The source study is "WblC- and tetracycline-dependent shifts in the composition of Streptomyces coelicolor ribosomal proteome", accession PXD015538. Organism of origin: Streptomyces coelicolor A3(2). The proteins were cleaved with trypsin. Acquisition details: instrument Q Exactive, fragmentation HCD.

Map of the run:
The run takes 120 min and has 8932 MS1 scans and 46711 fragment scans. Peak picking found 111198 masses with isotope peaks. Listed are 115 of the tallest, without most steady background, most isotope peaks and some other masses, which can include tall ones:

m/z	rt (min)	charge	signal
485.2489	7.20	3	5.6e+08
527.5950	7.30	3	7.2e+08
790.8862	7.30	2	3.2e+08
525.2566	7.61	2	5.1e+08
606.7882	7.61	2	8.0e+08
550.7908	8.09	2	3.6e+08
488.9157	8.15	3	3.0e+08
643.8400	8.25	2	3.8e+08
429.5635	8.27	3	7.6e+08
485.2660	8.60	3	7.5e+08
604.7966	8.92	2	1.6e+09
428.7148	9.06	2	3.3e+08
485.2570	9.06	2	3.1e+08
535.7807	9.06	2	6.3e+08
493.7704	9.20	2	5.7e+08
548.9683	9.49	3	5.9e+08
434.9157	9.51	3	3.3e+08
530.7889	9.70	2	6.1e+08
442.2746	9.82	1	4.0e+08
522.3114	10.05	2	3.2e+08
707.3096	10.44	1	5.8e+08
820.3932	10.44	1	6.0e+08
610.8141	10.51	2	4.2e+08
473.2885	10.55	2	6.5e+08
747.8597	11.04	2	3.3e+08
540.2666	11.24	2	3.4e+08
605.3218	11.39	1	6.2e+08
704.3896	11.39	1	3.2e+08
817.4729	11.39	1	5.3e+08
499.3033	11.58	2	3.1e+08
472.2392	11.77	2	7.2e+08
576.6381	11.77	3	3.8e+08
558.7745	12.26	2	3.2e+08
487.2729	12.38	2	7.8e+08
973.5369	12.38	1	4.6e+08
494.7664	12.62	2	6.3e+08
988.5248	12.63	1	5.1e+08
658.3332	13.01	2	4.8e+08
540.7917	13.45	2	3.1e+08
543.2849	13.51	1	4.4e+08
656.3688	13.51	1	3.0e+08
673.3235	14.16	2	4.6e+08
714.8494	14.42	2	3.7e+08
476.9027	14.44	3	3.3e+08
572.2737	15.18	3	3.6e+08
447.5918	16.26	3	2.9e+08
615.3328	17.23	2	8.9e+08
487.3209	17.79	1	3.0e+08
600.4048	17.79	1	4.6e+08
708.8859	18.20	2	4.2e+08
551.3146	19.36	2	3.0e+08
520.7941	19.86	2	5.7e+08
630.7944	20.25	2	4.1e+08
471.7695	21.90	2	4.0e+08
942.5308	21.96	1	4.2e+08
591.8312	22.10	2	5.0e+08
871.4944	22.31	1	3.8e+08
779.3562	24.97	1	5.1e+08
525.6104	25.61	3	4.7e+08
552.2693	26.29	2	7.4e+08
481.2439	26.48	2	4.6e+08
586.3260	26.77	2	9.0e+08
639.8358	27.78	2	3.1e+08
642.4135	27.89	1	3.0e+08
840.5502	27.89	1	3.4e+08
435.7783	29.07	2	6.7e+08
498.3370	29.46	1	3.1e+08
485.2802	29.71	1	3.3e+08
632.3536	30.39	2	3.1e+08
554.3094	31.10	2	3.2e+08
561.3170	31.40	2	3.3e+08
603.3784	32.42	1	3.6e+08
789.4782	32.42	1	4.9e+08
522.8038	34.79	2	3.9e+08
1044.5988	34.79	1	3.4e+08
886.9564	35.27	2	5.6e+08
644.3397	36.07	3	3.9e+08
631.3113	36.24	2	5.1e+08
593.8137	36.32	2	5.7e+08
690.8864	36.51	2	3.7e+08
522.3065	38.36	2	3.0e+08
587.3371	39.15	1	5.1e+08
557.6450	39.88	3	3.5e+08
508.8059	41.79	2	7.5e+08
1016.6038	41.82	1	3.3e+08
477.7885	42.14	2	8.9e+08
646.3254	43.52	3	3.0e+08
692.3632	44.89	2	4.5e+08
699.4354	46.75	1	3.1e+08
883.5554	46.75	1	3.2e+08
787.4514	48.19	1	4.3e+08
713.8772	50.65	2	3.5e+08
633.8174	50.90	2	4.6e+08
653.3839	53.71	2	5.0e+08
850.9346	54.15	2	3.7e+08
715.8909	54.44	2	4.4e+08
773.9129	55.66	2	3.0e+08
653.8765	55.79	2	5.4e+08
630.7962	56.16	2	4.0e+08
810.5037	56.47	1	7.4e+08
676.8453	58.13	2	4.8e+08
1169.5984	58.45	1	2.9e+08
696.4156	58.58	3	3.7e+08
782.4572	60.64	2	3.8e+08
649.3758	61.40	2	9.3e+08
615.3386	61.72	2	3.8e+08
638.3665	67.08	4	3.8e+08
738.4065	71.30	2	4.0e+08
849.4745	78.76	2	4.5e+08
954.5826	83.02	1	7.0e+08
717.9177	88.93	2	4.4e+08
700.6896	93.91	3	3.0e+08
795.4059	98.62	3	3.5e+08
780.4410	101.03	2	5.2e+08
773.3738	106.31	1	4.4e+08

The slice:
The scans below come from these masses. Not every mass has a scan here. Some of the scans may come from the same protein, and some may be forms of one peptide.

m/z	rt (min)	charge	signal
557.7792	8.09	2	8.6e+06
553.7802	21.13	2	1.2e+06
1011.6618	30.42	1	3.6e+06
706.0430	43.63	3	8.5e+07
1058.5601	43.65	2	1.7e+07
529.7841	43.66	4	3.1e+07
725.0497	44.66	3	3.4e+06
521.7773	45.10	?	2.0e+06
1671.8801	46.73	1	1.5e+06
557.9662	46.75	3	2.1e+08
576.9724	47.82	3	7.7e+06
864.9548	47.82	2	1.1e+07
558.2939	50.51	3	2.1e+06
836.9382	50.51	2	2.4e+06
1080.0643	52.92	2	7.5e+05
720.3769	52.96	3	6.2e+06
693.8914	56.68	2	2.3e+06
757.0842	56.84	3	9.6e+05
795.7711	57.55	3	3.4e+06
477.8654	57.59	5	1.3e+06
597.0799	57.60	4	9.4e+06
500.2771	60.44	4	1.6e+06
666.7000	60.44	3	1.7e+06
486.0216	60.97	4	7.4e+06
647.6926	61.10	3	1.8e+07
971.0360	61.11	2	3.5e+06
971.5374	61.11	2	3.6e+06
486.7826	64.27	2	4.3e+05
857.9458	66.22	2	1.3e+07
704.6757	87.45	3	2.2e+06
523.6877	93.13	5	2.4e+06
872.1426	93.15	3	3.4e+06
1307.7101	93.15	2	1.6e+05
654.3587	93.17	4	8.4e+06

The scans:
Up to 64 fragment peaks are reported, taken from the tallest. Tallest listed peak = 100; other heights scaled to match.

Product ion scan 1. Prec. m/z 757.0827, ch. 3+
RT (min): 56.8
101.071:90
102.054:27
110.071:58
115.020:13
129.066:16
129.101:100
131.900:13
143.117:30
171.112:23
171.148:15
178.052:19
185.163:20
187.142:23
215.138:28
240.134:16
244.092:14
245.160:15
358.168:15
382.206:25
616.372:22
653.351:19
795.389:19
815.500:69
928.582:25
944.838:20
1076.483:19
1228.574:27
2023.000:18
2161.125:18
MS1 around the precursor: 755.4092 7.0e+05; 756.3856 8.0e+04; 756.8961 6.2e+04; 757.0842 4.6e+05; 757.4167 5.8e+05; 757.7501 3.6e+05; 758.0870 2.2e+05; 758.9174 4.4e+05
Marked peaks: 102.054 immonium E | 129.101 y1-H2O | 616.372 y5 | 815.500 y7 | 928.582 y8 | 1228.574 b11
Top hit: ASELRELGNEELLAKLREAK
Probability: 60%
Also possible: something unlisted (40%)
Protein: Large ribosomal subunit protein uL29 (rpmC, Q9L0D2), if the peptide is right

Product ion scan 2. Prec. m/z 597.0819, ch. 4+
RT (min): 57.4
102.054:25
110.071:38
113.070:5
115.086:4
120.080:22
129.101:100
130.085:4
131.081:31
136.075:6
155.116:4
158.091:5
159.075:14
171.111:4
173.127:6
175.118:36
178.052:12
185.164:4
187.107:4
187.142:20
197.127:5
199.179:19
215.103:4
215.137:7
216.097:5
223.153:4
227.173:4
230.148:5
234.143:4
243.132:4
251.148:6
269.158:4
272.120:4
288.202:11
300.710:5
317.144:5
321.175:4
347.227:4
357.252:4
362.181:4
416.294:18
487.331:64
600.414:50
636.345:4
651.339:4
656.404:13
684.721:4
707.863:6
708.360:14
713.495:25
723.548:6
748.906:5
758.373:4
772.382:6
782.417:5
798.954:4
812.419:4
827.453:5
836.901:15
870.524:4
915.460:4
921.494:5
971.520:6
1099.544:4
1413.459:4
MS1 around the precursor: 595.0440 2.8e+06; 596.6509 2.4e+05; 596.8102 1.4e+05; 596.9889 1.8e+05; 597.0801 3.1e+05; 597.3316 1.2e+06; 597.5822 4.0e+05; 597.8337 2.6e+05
Marked peaks: 102.054 immonium E | 131.081 a2 | 158.091 y1-NH3 | 159.075 b2 | 171.111 int. LG | 175.118 y1 | 199.179 int. LL-CO | 215.137 int. EL-CO | 216.097 b3 | 227.173 int. LL | 230.148 int. TK | 243.132 int. EL | 288.202 y2 | 300.710 y5^2 | 317.144 b4 | 357.252 y6^2 | 416.294 y3 | 487.331 y4 | 600.414 y5 | 707.863 b14^2 | 713.495 y6 | 772.382 b15^2 | 836.901 b16^2
Top hit: SAGTKASELRELGNEELLAKLR
Probability: 99%
Also possible: none in contention
Protein: Large ribosomal subunit protein uL29 (rpmC, Q9L0D2)

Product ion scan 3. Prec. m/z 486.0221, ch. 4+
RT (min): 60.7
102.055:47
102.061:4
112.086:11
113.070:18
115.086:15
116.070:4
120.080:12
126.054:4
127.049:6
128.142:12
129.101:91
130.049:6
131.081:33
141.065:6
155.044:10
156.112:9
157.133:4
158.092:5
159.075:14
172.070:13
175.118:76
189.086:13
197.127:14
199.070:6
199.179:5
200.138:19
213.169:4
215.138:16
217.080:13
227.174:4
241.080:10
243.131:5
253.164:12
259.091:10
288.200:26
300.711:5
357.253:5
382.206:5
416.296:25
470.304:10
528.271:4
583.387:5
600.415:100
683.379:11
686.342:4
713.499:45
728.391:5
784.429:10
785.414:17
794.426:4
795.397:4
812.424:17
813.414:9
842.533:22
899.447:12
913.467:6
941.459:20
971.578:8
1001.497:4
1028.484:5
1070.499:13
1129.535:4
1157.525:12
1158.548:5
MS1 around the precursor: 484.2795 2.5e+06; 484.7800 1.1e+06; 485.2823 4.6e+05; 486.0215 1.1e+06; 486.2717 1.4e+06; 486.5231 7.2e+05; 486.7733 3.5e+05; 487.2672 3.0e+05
Against scan 2, the neutral mass is about 444.24 Da lighter. Shared peaks include scan 2's y1, y2, y3, y5, y5^2, y6 and y6^2.
Marked peaks: 102.055 immonium E | 112.086 immonium R-NH3 | 131.081 a2 | 141.065 b2-H2O | 158.092 y1-NH3 | 159.075 b2 | 172.070 int. GN | 175.118 y1 | 189.086 int. SE-CO | 199.070 int. SE-H2O | 199.179 int. LL-CO | 200.138 y3-NH3^2 | 215.138 int. EL-CO | 217.080 int. SE | 227.174 int. LL | 241.080 int. EE-H2O | 243.131 int. EL | 259.091 int. EE | 288.200 y2 | 300.711 y5^2 | 357.253 y6^2 | 416.296 y3 | 470.304 y4-NH3 | 528.271 int. ELRE | 583.387 y5-NH3 | 600.415 y5 | 686.342 b6 | 713.499 y6 | 842.533 y7 | 971.578 y8
Top hit: ASELRELGNEELLAKLR
Probability: 99%
Also possible: none in contention
Protein: Large ribosomal subunit protein uL29 (rpmC, Q9L0D2)

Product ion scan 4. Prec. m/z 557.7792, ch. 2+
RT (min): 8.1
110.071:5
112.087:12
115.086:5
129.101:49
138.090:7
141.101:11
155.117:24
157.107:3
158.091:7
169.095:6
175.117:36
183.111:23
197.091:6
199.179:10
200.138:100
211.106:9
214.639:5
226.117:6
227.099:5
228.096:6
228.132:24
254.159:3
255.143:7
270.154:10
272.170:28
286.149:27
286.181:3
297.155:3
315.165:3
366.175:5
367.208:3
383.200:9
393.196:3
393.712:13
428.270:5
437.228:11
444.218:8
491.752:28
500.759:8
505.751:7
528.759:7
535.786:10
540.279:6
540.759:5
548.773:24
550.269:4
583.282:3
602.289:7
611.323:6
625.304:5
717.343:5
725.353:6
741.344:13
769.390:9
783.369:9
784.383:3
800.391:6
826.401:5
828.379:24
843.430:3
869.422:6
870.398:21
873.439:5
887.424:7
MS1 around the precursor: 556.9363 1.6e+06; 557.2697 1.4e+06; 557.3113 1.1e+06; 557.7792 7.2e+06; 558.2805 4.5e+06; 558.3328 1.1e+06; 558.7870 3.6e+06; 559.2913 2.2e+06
Marked peaks: none made
Top hit: no reliable match

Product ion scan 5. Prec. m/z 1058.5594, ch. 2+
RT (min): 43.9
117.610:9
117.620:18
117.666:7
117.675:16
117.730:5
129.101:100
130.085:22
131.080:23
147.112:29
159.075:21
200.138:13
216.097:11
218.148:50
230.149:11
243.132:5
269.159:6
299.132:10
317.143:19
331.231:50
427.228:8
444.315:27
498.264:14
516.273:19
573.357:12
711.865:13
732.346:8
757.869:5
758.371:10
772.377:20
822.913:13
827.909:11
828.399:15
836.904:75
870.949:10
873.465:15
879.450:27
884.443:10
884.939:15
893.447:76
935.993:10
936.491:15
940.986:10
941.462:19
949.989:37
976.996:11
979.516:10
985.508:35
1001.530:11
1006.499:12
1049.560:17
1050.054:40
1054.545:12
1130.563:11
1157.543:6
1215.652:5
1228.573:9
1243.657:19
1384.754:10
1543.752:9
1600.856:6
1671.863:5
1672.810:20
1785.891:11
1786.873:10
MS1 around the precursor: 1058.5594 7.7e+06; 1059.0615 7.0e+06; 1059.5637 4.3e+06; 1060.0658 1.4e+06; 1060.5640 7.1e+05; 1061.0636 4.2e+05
Relative to scan 2, the neutral mass is about 269.19 Da lighter. The peaks in common include scan 2's b2, b3, b4, b15^2 and b16^2.
Marked peaks: 129.101 y1-H2O | 130.085 y1-NH3 | 131.080 a2 | 147.112 y1 | 159.075 b2 | 200.138 y2-H2O | 216.097 b3 | 218.148 y2 | 230.149 int. TK | 243.132 int. EL | 299.132 b4-H2O | 317.143 b4 | 331.231 y3 | 427.228 b5-H2O | 444.315 y4 | 498.264 b6-H2O | 516.273 b6 | 573.357 y5 | 732.346 b8 | 772.377 b15^2 | 827.909 b16-H2O^2 | 828.399 b9-NH3 | 836.904 b16^2 | 873.465 y8 | 884.443 b17-H2O^2 | 884.939 b17-NH3^2 | 893.447 b17^2 | 940.986 b18-H2O^2 | 941.462 b18-NH3^2 | 949.989 b18^2 | 976.996 b19-NH3^2 | 979.516 y18^2 | 985.508 b19^2 | 1001.530 b10 | 1049.560 parent-H2O^2 | 1050.054 parent-NH3^2 | 1130.563 b11 | 1215.652 a12 | 1243.657 b12 | 1384.754 y12 | 1543.752 b15 | 1600.856 y14 | 1671.863 y15 | 1672.810 b16 | 1785.891 b17
Top hit: SAGTKASELRELGNEELLAK
Probability: 99%
Also possible: none in contention
Protein: Large ribosomal subunit protein uL29 (rpmC, Q9L0D2)

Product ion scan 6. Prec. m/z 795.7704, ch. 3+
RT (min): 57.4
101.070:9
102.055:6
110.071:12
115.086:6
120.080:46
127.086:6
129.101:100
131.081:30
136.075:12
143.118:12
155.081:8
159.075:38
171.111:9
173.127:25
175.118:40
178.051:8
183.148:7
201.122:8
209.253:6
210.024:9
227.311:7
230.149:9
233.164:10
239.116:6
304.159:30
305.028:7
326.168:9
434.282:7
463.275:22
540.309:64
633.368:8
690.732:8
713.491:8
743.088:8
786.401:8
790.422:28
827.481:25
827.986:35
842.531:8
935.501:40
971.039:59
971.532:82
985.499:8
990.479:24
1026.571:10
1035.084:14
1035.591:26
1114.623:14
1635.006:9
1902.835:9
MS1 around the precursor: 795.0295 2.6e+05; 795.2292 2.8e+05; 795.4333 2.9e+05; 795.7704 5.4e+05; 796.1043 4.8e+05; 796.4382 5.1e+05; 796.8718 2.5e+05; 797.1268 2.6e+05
The same neutral mass as scan 2, at another charge and at about the same time. The peaks in common include scan 2's b2, y1 and y6.
Marked peaks: 102.055 immonium E | 131.081 a2 | 159.075 b2 | 175.118 y1 | 713.491 y6 | 827.481 y14^2 | 827.986 y14^2 isotope | 842.531 y7 | 935.501 y16^2 | 971.039 y17^2 | 985.499 b19^2 | 1026.571 y18-NH3^2 | 1035.084 y18^2 | 1035.591 y18^2 isotope
Top hit: SAGTKASELRELGNEELLAKLR
Probability: 90%
Also possible: none in contention
Protein: Large ribosomal subunit protein uL29 (rpmC, Q9L0D2)

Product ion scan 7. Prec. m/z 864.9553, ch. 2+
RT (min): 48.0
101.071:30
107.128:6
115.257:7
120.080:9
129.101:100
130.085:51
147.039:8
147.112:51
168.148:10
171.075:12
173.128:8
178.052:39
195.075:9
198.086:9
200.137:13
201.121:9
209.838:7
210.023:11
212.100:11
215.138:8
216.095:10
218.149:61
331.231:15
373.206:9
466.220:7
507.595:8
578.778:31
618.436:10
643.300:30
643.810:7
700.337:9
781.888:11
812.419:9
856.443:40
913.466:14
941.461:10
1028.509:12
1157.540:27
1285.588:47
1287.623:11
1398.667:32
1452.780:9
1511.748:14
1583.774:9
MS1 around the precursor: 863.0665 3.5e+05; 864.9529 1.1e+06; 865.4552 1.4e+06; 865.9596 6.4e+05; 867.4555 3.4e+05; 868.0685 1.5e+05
Compared with scan 5, this peptide measures about 387.21 Da lighter. Shared peaks include scan 5's y1, y2 and y3. Shifted by that mass, divided by the ion's charge: that scan's b12 to 856.443 (b7 here), b15^2 to 578.778 (b10^2 here), b16 to 1285.588 (b11 here), b16^2 to 643.300 (b11^2 here), b17 to 1398.667 (b12 here).
Marked peaks: 101.071 a1 | 129.101 y1-H2O | 130.085 y1-NH3 | 147.112 y1 | 198.086 b2-H2O | 200.137 y2-H2O | 201.121 y2-NH3 | 216.095 b2 | 218.149 y2 | 331.231 y3 | 578.778 b10^2 | 643.300 b11^2 | 856.443 b7 | 913.466 b8 | 1285.588 b11 | 1398.667 b12 | 1511.748 b13
Top hit: (+57.02)-ASELRELGNEELLAK
Probability: 70%
Also possible: something unlisted (30%)
Protein: Large ribosomal subunit protein uL29 (rpmC, Q9L0D2), if the peptide is right

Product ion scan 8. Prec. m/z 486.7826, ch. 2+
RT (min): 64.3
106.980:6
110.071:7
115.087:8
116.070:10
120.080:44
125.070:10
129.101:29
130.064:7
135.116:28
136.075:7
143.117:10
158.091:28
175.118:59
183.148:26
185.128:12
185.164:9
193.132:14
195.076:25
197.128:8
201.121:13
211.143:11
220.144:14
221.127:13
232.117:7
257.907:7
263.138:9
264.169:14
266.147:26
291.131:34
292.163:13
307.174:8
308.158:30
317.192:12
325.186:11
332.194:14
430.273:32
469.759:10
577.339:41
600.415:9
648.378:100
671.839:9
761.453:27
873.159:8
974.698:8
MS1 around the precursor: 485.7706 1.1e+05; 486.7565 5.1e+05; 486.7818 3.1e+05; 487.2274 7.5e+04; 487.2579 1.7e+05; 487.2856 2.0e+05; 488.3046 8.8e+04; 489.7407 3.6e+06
Marked peaks: 120.080 immonium F | 158.091 y1-NH3 | 175.118 y1 | 183.148 int. PL-CO | 185.128 int. LA | 195.076 b2-NH3 | 211.143 int. PL | 307.174 b3-H2O | 308.158 b3-NH3 | 317.192 y3 | 325.186 b3 | 332.194 int. LAF | 430.273 y4 | 577.339 y5 | 648.378 y6 | 761.453 y7
Top hit: NPLAFIAAR
Probability: 99%
Also possible: none in contention
Protein: Integral membrane transport protein (SCO1930, Q9XAC6)

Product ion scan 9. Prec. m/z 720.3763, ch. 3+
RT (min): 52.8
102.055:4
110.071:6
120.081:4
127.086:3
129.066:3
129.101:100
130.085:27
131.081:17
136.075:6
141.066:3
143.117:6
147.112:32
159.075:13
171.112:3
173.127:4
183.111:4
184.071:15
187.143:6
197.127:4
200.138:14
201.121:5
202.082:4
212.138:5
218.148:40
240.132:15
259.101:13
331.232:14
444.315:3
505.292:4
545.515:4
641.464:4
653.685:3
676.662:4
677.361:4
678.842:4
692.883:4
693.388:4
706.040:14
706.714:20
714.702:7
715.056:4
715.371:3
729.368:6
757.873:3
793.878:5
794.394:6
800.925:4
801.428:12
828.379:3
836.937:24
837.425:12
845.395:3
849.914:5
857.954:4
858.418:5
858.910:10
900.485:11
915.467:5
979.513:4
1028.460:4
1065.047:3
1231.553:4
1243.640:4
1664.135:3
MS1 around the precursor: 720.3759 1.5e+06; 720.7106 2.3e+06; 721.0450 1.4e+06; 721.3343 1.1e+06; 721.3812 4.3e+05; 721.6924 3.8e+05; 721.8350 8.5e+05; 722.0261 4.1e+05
Relative to scan 5, the neutral mass is about 43.00 Da heavier. The peaks in common include scan 5's y1, y2, y3, y4 and y18^2. Moved by the same mass, divided by the ion's charge: scan 5's b2 to 202.082, b3 to 259.101, b15^2 to 793.878, b16^2 to 858.418.
Marked peaks: 102.055 immonium E | 129.101 y1-H2O | 130.085 y1-NH3 | 147.112 y1 | 184.071 b2-H2O | 200.138 y2-H2O | 201.121 y2-NH3 | 202.082 b2 | 218.148 y2 | 259.101 b3 | 331.232 y3 | 444.315 y4 | 692.883 y12^2 | 693.388 y12^2 isotope | 714.702 parent-NH3^3 | 729.368 b14^2 | 793.878 b15^2 | 800.925 y14^2 | 858.418 b16^2 | 900.485 y16^2 | 979.513 y18^2
Top hit: (+43.01)-SAGTKASELRELGNEELLAK
Probability: 90%
Also possible: none in contention
Protein: Large ribosomal subunit protein uL29 (rpmC, Q9L0D2)

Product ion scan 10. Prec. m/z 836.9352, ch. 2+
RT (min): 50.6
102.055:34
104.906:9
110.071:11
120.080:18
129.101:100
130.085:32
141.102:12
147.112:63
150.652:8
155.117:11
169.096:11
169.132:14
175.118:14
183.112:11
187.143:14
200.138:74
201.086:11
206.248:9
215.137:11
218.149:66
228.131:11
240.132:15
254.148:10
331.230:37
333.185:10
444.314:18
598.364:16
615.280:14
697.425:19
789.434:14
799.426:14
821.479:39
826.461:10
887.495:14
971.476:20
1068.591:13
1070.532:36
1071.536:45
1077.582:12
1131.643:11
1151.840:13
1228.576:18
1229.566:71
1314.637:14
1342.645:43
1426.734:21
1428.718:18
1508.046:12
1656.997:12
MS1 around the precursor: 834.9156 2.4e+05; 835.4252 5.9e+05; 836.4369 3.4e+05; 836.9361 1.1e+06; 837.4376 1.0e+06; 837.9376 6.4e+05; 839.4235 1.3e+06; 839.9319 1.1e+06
Relative to scan 5, the neutral mass is about 443.25 Da lighter. Recurring here: scan 5's y1, y2, y3 and y4. Shifted by that mass, divided by the ion's charge: that scan's b16 to 1229.566 (b11 here), b16^2 to 615.280 (b11^2 here), b17 to 1342.645 (b12 here).
Marked peaks: 102.055 immonium E | 129.101 y1-H2O | 130.085 y1-NH3 | 147.112 y1 | 200.138 y2-H2O | 218.149 y2 | 331.230 y3 | 444.314 y4 | 615.280 b11^2 | 799.426 b7 | 971.476 b9 | 1229.566 b11 | 1314.637 a12 | 1342.645 b12
Top hit: ASELRELGN(+0.98)EELLAK
Probability: 85%
Also possible: something unlisted (15%)
Protein: Large ribosomal subunit protein uL29 (rpmC, Q9L0D2)

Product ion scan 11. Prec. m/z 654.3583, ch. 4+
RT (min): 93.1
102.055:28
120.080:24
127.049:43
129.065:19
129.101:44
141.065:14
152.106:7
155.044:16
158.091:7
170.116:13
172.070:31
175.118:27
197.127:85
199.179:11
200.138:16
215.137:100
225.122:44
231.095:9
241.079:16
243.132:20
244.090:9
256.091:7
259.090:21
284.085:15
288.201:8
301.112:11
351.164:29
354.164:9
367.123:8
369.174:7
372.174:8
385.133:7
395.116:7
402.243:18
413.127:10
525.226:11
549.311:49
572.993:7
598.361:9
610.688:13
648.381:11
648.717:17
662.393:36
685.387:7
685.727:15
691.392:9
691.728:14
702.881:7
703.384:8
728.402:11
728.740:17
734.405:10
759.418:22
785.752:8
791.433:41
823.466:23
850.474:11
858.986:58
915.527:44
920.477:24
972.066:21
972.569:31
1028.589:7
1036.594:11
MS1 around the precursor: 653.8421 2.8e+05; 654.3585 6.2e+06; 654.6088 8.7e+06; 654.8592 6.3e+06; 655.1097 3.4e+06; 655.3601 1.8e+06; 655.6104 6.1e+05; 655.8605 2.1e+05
Marked peaks: 102.055 a1 | 120.080 immonium F | 158.091 y1-NH3 | 172.070 int. GN | 175.118 y1 | 200.138 int. AK | 215.137 a2 | 225.122 b2-H2O | 231.095 int. EE-CO | 241.079 int. EE-H2O | 243.132 b2 | 244.090 int. NE | 259.090 int. EE | 288.201 y2 | 301.112 int. GNE | 354.164 int. EEL-H2O | 372.174 int. EEL | 402.243 y3 | 525.226 b5-H2O | 549.311 y4 | 572.993 y14^3 | 610.688 y15^3 | 648.381 y16^3 | 648.717 y16^3 isotope | 662.393 y5 | 691.392 y17^3 | 691.728 y17^3 isotope | 702.881 y11^2 | 703.384 y11^2 isotope | 734.405 y18^3 | 759.418 y12^2 | 791.433 y6 | 823.466 y13^2 | 850.474 y14-NH3^2 | 858.986 y14^2 | 915.527 y15^2 | 920.477 y7 | 972.066 y16^2 | 972.569 y16^2 isotope | 1036.594 y17^2
Top hit: ELGNEELLAKLREAKEELFNLR
Probability: 99%
Also possible: none in contention
Protein: Large ribosomal subunit protein uL29 (rpmC, Q9L0D2)

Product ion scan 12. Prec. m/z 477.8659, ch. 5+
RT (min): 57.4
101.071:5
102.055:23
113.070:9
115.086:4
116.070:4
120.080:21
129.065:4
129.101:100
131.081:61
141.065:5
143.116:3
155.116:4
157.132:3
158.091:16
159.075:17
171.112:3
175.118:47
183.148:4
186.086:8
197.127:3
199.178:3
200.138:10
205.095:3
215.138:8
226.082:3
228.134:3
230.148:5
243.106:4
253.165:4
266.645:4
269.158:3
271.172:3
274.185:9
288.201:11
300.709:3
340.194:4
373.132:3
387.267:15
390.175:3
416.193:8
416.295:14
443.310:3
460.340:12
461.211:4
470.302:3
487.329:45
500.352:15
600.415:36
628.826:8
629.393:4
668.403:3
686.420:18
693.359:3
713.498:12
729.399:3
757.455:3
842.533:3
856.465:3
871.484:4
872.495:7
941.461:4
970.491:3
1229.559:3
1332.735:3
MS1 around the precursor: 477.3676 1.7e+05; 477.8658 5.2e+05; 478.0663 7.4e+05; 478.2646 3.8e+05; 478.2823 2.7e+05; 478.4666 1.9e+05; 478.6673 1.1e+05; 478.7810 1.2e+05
The same neutral mass as scan 6, in a different charge state and at about the same time. The peaks in common include that scan's b2, y1, y6 and y7.
Marked peaks: 101.071 int. AG-CO | 102.055 immonium E | 129.065 int. AG | 131.081 a2 | 141.065 b2-H2O | 143.116 int. LG-CO | 158.091 y1-NH3 | 159.075 b2 | 171.112 int. LG | 175.118 y1 | 200.138 y3-NH3^2 | 230.148 int. TK | 271.172 y2-NH3 | 288.201 y2 | 300.709 y5^2 | 373.132 int. NEE | 416.295 y3 | 470.302 y4-NH3 | 487.329 y4 | 600.415 y5 | 713.498 y6 | 842.533 y7
Top hit: SAGTKASELRELGNEELLAKLR
Probability: 90%
Also possible: none in contention
Protein: Large ribosomal subunit protein uL29 (rpmC, Q9L0D2)

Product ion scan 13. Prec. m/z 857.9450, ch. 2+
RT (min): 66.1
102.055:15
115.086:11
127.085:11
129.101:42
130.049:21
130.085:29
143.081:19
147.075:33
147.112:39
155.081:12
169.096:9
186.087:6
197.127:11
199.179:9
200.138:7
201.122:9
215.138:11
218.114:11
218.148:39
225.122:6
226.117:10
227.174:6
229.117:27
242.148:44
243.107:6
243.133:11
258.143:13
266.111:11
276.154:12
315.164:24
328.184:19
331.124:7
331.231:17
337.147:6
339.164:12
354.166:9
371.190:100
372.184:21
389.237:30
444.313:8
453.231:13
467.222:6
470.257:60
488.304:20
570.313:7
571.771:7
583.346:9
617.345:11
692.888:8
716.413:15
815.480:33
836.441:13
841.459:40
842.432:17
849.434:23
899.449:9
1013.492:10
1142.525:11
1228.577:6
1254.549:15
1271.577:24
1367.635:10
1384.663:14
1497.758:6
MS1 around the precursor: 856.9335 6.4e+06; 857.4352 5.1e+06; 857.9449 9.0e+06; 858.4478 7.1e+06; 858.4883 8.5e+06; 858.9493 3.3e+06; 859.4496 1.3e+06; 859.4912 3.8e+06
Relative to scan 9, this peptide measures about 444.23 Da lighter. The peaks in common include scan 9's y1, y2, y3, y4 and y12^2. Shifted by that mass, divided by the ion's charge: scan 9's b15^2 to 571.771 (b10^2 here).
Marked peaks: 102.055 immonium E | 129.101 y1-H2O | 130.085 y1-NH3 | 147.112 y1 | 200.138 y2-H2O | 201.122 y2-NH3 | 218.148 y2 | 331.124 b3 | 331.231 y3 | 444.313 y4 | 571.771 b10^2 | 692.888 y12^2 | 842.432 b7 | 849.434 parent-NH3^2 | 899.449 b8 | 1013.492 b9 | 1142.525 b10 | 1254.549 b11-NH3 | 1271.577 b11 | 1367.635 b12-NH3 | 1384.663 b12 | 1497.758 b13
Top hit: (+43.01)-ASELRELGNEELLAK
Probability: 80%
Also possible: something unlisted (20%)
Protein: Large ribosomal subunit protein uL29 (rpmC, Q9L0D2), if the peptide is right

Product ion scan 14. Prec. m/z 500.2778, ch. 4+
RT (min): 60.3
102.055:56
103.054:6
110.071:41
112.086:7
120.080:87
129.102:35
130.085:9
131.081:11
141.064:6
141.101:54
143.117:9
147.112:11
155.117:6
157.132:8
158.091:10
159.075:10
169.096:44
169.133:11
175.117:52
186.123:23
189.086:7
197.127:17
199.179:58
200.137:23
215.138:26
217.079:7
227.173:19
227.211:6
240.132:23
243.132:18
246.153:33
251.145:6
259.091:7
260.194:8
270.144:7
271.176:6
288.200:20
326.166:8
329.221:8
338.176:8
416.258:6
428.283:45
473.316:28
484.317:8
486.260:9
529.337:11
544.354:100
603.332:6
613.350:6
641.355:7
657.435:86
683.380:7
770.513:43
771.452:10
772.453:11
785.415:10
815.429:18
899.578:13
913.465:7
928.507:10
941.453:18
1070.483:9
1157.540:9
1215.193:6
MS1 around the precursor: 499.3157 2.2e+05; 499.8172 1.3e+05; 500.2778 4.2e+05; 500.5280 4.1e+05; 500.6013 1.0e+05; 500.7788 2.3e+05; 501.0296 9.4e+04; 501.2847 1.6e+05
Compared with scan 3, the neutral mass is about 57.02 Da heavier. The peaks in common include scan 3's b2, y1 and y2. Moved by the same mass, divided by the ion's charge: that scan's y3 to 473.316, y5 to 657.435, y5^2 to 329.221, y6 to 770.513.
Marked peaks: 102.055 immonium E | 112.086 immonium R-NH3 | 131.081 a2 | 141.064 b2-H2O | 158.091 y1-NH3 | 159.075 b2 | 175.117 y1 | 271.176 y2-NH3 | 288.200 y2 | 329.221 y5^2 | 473.316 y3 | 486.260 int. SELR | 544.354 y4 | 657.435 y5 | 770.513 y6
Top hit: ASELRELGNEELLAK(+57.02)LR
Probability: 90%
Also possible: none in contention
Protein: Large ribosomal subunit protein uL29 (rpmC, Q9L0D2)

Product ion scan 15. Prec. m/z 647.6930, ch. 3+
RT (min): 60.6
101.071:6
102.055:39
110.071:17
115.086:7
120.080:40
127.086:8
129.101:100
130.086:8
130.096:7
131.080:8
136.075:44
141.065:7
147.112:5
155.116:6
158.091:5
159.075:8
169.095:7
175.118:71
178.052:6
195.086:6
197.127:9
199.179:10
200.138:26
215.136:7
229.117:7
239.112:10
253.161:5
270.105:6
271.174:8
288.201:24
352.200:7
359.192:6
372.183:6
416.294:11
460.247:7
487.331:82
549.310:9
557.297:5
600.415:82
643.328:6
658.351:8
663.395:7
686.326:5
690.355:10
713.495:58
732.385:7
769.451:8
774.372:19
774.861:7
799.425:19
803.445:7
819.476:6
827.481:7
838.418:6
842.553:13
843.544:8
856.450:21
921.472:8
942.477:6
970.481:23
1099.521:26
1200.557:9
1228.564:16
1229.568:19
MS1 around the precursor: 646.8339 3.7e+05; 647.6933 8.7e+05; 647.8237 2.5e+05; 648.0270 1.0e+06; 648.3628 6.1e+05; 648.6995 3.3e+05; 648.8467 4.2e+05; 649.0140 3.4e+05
Same neutral mass as scan 3, at another charge and at about the same time. Recurring here: that scan's b2, y1, y2, y3, y5 and y6.
Marked peaks: 102.055 immonium E | 131.080 a2 | 141.065 b2-H2O | 158.091 y1-NH3 | 159.075 b2 | 175.118 y1 | 200.138 y3-NH3^2 | 270.105 b3-H2O | 271.174 y2-NH3 | 288.201 y2 | 416.294 y3 | 487.331 y4 | 557.297 b5 | 600.415 y5 | 713.495 y6 | 799.425 b7 | 827.481 y14^2 | 856.450 b8 | 970.481 b9 | 1099.521 b10 | 1228.564 b11 | 1229.568 b11 isotope
Top hit: ASELRELGNEELLAKLR
Probability: 99%
Also possible: none in contention
Protein: Large ribosomal subunit protein uL29 (rpmC, Q9L0D2)

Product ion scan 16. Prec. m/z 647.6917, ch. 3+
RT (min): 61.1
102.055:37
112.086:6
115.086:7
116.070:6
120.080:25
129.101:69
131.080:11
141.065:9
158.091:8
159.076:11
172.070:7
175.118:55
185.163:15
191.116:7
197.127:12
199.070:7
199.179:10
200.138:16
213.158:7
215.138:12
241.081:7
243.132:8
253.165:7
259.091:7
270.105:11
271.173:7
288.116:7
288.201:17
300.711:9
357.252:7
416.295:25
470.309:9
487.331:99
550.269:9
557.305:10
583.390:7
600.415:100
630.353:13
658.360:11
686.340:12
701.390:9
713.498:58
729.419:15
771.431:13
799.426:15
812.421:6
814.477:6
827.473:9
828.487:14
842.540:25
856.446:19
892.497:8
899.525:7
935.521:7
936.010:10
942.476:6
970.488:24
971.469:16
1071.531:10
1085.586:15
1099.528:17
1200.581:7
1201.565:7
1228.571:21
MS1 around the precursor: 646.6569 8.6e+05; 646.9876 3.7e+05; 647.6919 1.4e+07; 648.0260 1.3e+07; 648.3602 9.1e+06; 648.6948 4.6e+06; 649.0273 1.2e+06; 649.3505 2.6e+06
Same precursor as scan 15. The peaks in common include scan 15's b11, y1, y2, y3, y4, y5, y6 and y14^2.
Marked peaks: 102.055 immonium E | 112.086 immonium R-NH3 | 131.080 a2 | 141.065 b2-H2O | 158.091 y1-NH3 | 159.076 b2 | 172.070 int. GN | 175.118 y1 | 200.138 y3-NH3^2 | 215.138 int. EL-CO | 241.081 int. EE-H2O | 243.132 int. EL | 259.091 int. EE | 270.105 b3-H2O | 271.173 y2-NH3 | 288.116 b3 | 288.201 y2 | 300.711 y5^2 | 357.252 y6^2 | 416.295 y3 | 470.309 y4-NH3 | 487.331 y4 | 550.269 b10^2 | 557.305 b5 | 583.390 y5-NH3 | 600.415 y5 | 686.340 b6 | 713.498 y6 | 771.431 a7 | 799.426 b7 | 827.473 y14^2 | 842.540 y7 | 856.446 b8 | 935.521 y16^2 | 970.488 b9 | 1071.531 a10 | 1099.528 b10 | 1200.581 a11 | 1228.571 b11
Top hit: ASELRELGNEELLAKLR
Probability: 99%
Also possible: none in contention
Protein: Large ribosomal subunit protein uL29 (rpmC, Q9L0D2)

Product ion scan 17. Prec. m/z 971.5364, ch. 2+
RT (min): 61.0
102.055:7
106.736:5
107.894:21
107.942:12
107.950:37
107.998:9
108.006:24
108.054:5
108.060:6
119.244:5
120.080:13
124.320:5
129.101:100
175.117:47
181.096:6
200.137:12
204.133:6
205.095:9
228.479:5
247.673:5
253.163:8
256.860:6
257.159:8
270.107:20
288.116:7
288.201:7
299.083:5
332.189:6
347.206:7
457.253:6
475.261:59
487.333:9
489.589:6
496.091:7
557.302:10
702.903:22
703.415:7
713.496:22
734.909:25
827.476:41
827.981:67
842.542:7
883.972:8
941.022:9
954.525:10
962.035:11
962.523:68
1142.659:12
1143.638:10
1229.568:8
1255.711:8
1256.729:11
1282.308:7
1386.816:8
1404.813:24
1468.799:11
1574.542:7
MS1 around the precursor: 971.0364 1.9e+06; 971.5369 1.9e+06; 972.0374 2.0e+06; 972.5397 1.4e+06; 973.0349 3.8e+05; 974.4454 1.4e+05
Marked peaks: 102.055 immonium E | 175.117 y1 | 270.107 b3-H2O | 288.116 b3 | 288.201 y2 | 487.333 y4 | 557.302 b5 | 713.496 y6 | 827.476 y14^2 | 827.981 y14^2 isotope | 842.542 y7 | 883.972 b16^2 | 962.035 parent-H2O^2 | 962.523 parent-NH3^2 | 1142.659 y10 | 1255.711 y11
Top hit: ASELRELGNEELLAKLR picked at isotope +1
Probability: 99%
Also possible: none in contention
Protein: Large ribosomal subunit protein uL29 (rpmC, Q9L0D2)

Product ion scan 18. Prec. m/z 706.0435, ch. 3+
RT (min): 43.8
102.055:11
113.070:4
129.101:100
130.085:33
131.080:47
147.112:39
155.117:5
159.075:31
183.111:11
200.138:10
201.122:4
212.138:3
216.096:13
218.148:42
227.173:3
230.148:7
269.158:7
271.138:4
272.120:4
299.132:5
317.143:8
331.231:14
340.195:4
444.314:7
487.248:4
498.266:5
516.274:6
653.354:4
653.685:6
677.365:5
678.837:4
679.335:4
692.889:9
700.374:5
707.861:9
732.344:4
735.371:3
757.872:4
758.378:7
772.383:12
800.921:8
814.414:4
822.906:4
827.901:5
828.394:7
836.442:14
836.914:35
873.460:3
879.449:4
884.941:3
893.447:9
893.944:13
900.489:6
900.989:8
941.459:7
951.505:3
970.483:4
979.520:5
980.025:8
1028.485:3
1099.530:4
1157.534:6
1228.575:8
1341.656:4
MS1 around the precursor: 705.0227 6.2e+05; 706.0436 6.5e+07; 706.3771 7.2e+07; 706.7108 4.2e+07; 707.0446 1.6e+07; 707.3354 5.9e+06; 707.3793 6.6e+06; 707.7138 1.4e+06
Same neutral mass as scan 5, in a different charge state and at about the same time. Shared peaks include scan 5's b15^2, b17^2, y1, y2, y3, y4, y8 and y18^2.
Marked peaks: 102.055 immonium E | 129.101 y1-H2O | 130.085 y1-NH3 | 131.080 a2 | 147.112 y1 | 159.075 b2 | 200.138 y2-H2O | 201.122 y2-NH3 | 212.138 int. TK-H2O | 216.096 b3 | 218.148 y2 | 227.173 int. LL | 230.148 int. TK | 299.132 b4-H2O | 317.143 b4 | 331.231 y3 | 444.314 y4 | 498.266 b6-H2O | 516.274 b6 | 653.354 y18^3 | 653.685 y18^3 isotope | 692.889 y12^2 | 707.861 b14^2 | 732.344 b8 | 772.383 b15^2 | 800.921 y14^2 | 827.901 b16-H2O^2 | 836.442 y15^2 | 873.460 y8 | 893.447 b17^2 | 893.944 b17^2 isotope | 900.489 y16^2 | 900.989 y16^2 isotope | 979.520 y18^2 | 980.025 y18^2 isotope
Top hit: SAGTKASELRELGNEELLAK
Probability: 99%
Also possible: none in contention
Protein: Large ribosomal subunit protein uL29 (rpmC, Q9L0D2)

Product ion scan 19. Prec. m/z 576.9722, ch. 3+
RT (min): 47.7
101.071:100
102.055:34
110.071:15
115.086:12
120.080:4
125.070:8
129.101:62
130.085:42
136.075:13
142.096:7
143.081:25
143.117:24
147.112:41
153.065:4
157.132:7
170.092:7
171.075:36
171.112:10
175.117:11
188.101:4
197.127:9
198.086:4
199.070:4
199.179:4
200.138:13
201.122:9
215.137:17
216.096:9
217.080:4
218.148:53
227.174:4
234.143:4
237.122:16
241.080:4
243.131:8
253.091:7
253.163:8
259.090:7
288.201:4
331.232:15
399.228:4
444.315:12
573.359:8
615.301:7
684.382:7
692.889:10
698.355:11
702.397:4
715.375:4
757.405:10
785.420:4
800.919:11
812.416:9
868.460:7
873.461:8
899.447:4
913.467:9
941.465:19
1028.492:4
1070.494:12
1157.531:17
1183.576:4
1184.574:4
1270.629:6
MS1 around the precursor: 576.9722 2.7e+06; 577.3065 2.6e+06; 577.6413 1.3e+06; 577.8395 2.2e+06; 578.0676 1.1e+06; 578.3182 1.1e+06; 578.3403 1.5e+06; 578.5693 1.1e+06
Against scan 10, this peptide measures about 56.04 Da heavier. Recurring here: scan 10's y1, y2, y3 and y4.
Marked peaks: 101.071 a1 | 102.055 immonium E | 129.101 y1-H2O | 130.085 y1-NH3 | 143.117 int. LG-CO | 147.112 y1 | 171.112 int. LG | 188.101 a2 | 198.086 b2-H2O | 199.070 int. SE-H2O | 199.179 int. LL-CO | 200.138 y2-H2O | 201.122 y2-NH3 | 215.137 int. EL-CO | 216.096 b2 | 217.080 int. SE | 218.148 y2 | 227.174 int. LL | 241.080 int. EE-H2O | 243.131 int. EL | 259.090 int. EE | 331.232 y3 | 444.315 y4 | 573.359 y5 | 684.382 y6-H2O | 692.889 y12^2 | 702.397 y6 | 757.405 y13^2 | 800.919 y14^2 | 873.461 y8 | 913.467 b8
Top hit: (+57.02)-ASELRELGNEELLAK
Probability: 90%
Also possible: none in contention
Protein: Large ribosomal subunit protein uL29 (rpmC, Q9L0D2)

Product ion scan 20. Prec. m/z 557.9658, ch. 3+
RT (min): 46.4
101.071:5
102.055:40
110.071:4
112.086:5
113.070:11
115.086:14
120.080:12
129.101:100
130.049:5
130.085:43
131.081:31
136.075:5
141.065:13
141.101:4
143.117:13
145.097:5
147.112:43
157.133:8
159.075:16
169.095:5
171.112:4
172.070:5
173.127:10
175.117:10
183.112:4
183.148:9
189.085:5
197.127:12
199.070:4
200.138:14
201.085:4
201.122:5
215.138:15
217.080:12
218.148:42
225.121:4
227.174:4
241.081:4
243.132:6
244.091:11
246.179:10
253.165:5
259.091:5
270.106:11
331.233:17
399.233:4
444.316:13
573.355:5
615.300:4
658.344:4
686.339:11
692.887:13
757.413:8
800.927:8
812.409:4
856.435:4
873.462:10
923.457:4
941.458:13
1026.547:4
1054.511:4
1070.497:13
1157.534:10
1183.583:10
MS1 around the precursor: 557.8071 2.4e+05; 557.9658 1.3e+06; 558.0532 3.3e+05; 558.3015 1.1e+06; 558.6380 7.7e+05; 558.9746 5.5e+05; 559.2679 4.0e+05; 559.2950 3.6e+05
Compared with scan 19, this peptide measures about 57.02 Da lighter. Shared peaks include scan 19's y2, y3, y4, y5, y8, y12^2, y13^2 and y14^2. Shifted by that mass: scan 19's b2 to 159.075.
Marked peaks: 102.055 immonium E | 112.086 immonium R-NH3 | 129.101 y1-H2O | 130.085 y1-NH3 | 131.081 a2 | 141.065 b2-H2O | 147.112 y1 | 159.075 b2 | 200.138 y2-H2O | 201.122 y2-NH3 | 218.148 y2 | 270.106 b3-H2O | 331.233 y3 | 399.233 int. ELR | 444.316 y4 | 573.355 y5 | 658.344 a6 | 686.339 b6 | 692.887 y12^2 | 757.413 y13^2 | 800.927 y14^2 | 856.435 y8-NH3 | 873.462 y8
Top hit: ASELRELGNEELLAK
Probability: 99%
Also possible: none in contention
Protein: Large ribosomal subunit protein uL29 (rpmC, Q9L0D2)

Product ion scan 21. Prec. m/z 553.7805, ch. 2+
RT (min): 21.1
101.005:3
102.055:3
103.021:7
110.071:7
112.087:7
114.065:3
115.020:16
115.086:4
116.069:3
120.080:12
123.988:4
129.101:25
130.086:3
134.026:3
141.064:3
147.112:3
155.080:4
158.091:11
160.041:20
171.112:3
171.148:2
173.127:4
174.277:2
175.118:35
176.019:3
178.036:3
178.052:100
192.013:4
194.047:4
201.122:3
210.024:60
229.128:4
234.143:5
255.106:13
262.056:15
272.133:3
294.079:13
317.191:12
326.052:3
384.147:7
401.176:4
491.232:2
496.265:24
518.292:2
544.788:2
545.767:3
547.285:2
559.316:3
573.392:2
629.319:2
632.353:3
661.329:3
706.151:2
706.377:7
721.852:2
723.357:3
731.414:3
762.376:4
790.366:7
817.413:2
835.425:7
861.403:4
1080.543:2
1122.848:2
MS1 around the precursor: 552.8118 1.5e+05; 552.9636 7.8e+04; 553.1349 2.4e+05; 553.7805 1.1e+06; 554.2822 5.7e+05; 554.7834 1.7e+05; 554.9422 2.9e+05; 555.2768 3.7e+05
Marked peaks: 102.055 immonium E | 112.087 immonium R-NH3 | 120.080 immonium F | 158.091 y1-NH3 | 175.118 y1 | 229.128 y2-NH3 | 255.106 b2-NH3 | 272.133 b2 | 317.191 y3 | 384.147 b3-NH3 | 401.176 b3 | 496.265 y8^2 | 559.316 y5 | 661.329 b5 | 706.377 y6 | 762.376 a6 | 790.366 b6 | 817.413 y7-H2O | 835.425 y7 | 861.403 b7
Top hit: DREFIEAAR
Probability: 99%
Also possible: none in contention
Protein: BldKA, putative ABC transport system integral membrane protein (bldKA, Q93IU3)

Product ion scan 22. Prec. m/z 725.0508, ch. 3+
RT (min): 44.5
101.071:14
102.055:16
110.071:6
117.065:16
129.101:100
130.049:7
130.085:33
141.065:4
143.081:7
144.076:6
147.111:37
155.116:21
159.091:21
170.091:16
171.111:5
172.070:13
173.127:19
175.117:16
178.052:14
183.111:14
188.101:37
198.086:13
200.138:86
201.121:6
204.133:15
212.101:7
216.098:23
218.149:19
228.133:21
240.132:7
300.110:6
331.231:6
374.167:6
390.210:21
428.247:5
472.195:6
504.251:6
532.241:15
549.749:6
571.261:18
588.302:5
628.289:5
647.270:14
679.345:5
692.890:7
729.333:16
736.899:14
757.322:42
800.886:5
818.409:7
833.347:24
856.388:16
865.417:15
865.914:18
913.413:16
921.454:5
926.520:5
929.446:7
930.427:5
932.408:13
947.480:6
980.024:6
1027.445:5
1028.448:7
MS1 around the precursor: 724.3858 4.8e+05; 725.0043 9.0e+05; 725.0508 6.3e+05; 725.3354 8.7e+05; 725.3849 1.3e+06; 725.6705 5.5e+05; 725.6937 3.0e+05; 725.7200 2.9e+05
Marked peaks: 102.055 immonium E | 117.065 a1 | 129.101 y1-H2O | 130.085 y1-NH3 | 147.111 y1 | 188.101 a2 | 198.086 b2-H2O | 200.138 y2-H2O | 201.121 y2-NH3 | 216.098 b2 | 218.149 y2 | 331.231 y3 | 374.167 b4 | 679.345 b13^2 | 692.890 y12^2 | 800.886 b15^2 | 865.417 b16^2 | 865.914 b16^2 isotope
Top hit: (+57.02)-SAGTKASELRELGNEELLAK
Probability: 40%
Also possible: something unlisted (60%)
Protein: Large ribosomal subunit protein uL29 (rpmC, Q9L0D2), if the peptide is right

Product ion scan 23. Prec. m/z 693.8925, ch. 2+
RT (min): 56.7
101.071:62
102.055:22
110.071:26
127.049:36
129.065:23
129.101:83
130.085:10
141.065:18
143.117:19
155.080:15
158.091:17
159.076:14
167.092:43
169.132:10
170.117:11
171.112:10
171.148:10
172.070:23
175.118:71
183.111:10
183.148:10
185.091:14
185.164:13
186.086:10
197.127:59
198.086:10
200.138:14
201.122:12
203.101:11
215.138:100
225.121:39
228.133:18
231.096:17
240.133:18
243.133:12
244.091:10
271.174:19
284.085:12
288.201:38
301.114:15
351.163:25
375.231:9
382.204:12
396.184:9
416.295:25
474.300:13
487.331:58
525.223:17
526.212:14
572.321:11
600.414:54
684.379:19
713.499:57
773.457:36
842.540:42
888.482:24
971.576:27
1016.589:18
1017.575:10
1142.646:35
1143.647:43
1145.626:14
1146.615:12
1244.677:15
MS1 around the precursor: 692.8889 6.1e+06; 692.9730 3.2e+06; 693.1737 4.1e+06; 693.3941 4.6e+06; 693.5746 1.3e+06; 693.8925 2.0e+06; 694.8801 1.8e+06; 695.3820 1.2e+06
Marked peaks: 102.055 a1 | 143.117 int. LG-CO | 158.091 y1-NH3 | 171.112 int. LG | 172.070 int. GN | 175.118 y1 | 200.138 int. AK | 215.138 a2 | 225.121 b2-H2O | 243.133 b2 | 244.091 int. NE | 271.174 y2-NH3 | 288.201 y2 | 301.114 int. GNE | 396.184 b4-H2O | 416.295 y3 | 487.331 y4 | 525.223 b5-H2O | 526.212 b5-NH3 | 600.414 y5 | 684.379 parent-NH3^2 | 713.499 y6 | 842.540 y7 | 971.576 y8 | 1142.646 y10 | 1143.647 y10 isotope
Top hit: ELGNEELLAKLR picked at isotope +2
Probability: 99%
Also possible: none in contention
Protein: Large ribosomal subunit protein uL29 (rpmC, Q9L0D2)

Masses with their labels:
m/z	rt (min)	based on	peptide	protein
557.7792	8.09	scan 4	no label	-
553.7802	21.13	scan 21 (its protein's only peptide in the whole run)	DREFIEAAR	bldKA (rests on one peptide)
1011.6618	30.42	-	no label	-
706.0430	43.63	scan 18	SAGTKASELRELGNEELLAK	rpmC
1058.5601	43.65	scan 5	SAGTKASELRELGNEELLAK	rpmC
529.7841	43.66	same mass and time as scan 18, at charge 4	SAGTKASELRELGNEELLAK	rpmC
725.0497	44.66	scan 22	(+57.02)-SAGTKASELRELGNEELLAK (only a guess)	rpmC, if the peptide is right
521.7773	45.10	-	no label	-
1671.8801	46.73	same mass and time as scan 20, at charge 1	ASELRELGNEELLAK	rpmC
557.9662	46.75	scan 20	ASELRELGNEELLAK	rpmC
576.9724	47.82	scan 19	(+57.02)-ASELRELGNEELLAK	rpmC
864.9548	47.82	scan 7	(+57.02)-ASELRELGNEELLAK (uncertain)	rpmC, if the peptide is right
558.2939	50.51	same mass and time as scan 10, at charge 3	ASELRELGN(+0.98)EELLAK	rpmC
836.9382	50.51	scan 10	ASELRELGN(+0.98)EELLAK	rpmC
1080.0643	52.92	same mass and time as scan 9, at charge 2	(+43.01)-SAGTKASELRELGNEELLAK	rpmC
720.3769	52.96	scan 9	(+43.01)-SAGTKASELRELGNEELLAK	rpmC
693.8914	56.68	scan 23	ELGNEELLAKLR picked at isotope +2	rpmC
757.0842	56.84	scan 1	ASELRELGNEELLAKLREAK (uncertain)	rpmC, if the peptide is right
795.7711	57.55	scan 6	SAGTKASELRELGNEELLAKLR	rpmC
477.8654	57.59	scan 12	SAGTKASELRELGNEELLAKLR	rpmC
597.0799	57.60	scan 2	SAGTKASELRELGNEELLAKLR	rpmC
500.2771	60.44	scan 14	ASELRELGNEELLAK(+57.02)LR	rpmC
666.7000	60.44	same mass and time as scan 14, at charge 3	ASELRELGNEELLAK(+57.02)LR	rpmC
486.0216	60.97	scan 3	ASELRELGNEELLAKLR	rpmC
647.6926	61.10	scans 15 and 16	ASELRELGNEELLAKLR	rpmC
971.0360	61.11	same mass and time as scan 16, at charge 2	ASELRELGNEELLAKLR	rpmC
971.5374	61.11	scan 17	ASELRELGNEELLAKLR picked at isotope +1	rpmC
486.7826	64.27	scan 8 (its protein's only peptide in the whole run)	NPLAFIAAR	Integral membrane transport protein (Q9XAC6) (rests on one peptide)
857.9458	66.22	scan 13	(+43.01)-ASELRELGNEELLAK (uncertain)	rpmC, if the peptide is right
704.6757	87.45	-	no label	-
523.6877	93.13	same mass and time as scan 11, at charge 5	ELGNEELLAKLREAKEELFNLR	rpmC
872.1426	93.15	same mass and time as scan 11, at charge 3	ELGNEELLAKLREAKEELFNLR	rpmC
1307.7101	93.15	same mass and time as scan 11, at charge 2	ELGNEELLAKLREAKEELFNLR	rpmC
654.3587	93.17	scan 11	ELGNEELLAKLREAKEELFNLR	rpmC

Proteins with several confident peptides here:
- Scans 2, 3, 5, 6, 9, 10, 11, 12, 14, 15, 16, 17, 18, 19, 20 and 23: 6 peptides of Large ribosomal subunit protein uL29 (rpmC, Q9L0D2). These scans cover residues 2-33 of its 74 residues. Scans 1, 7, 13 and 22 may belong here too.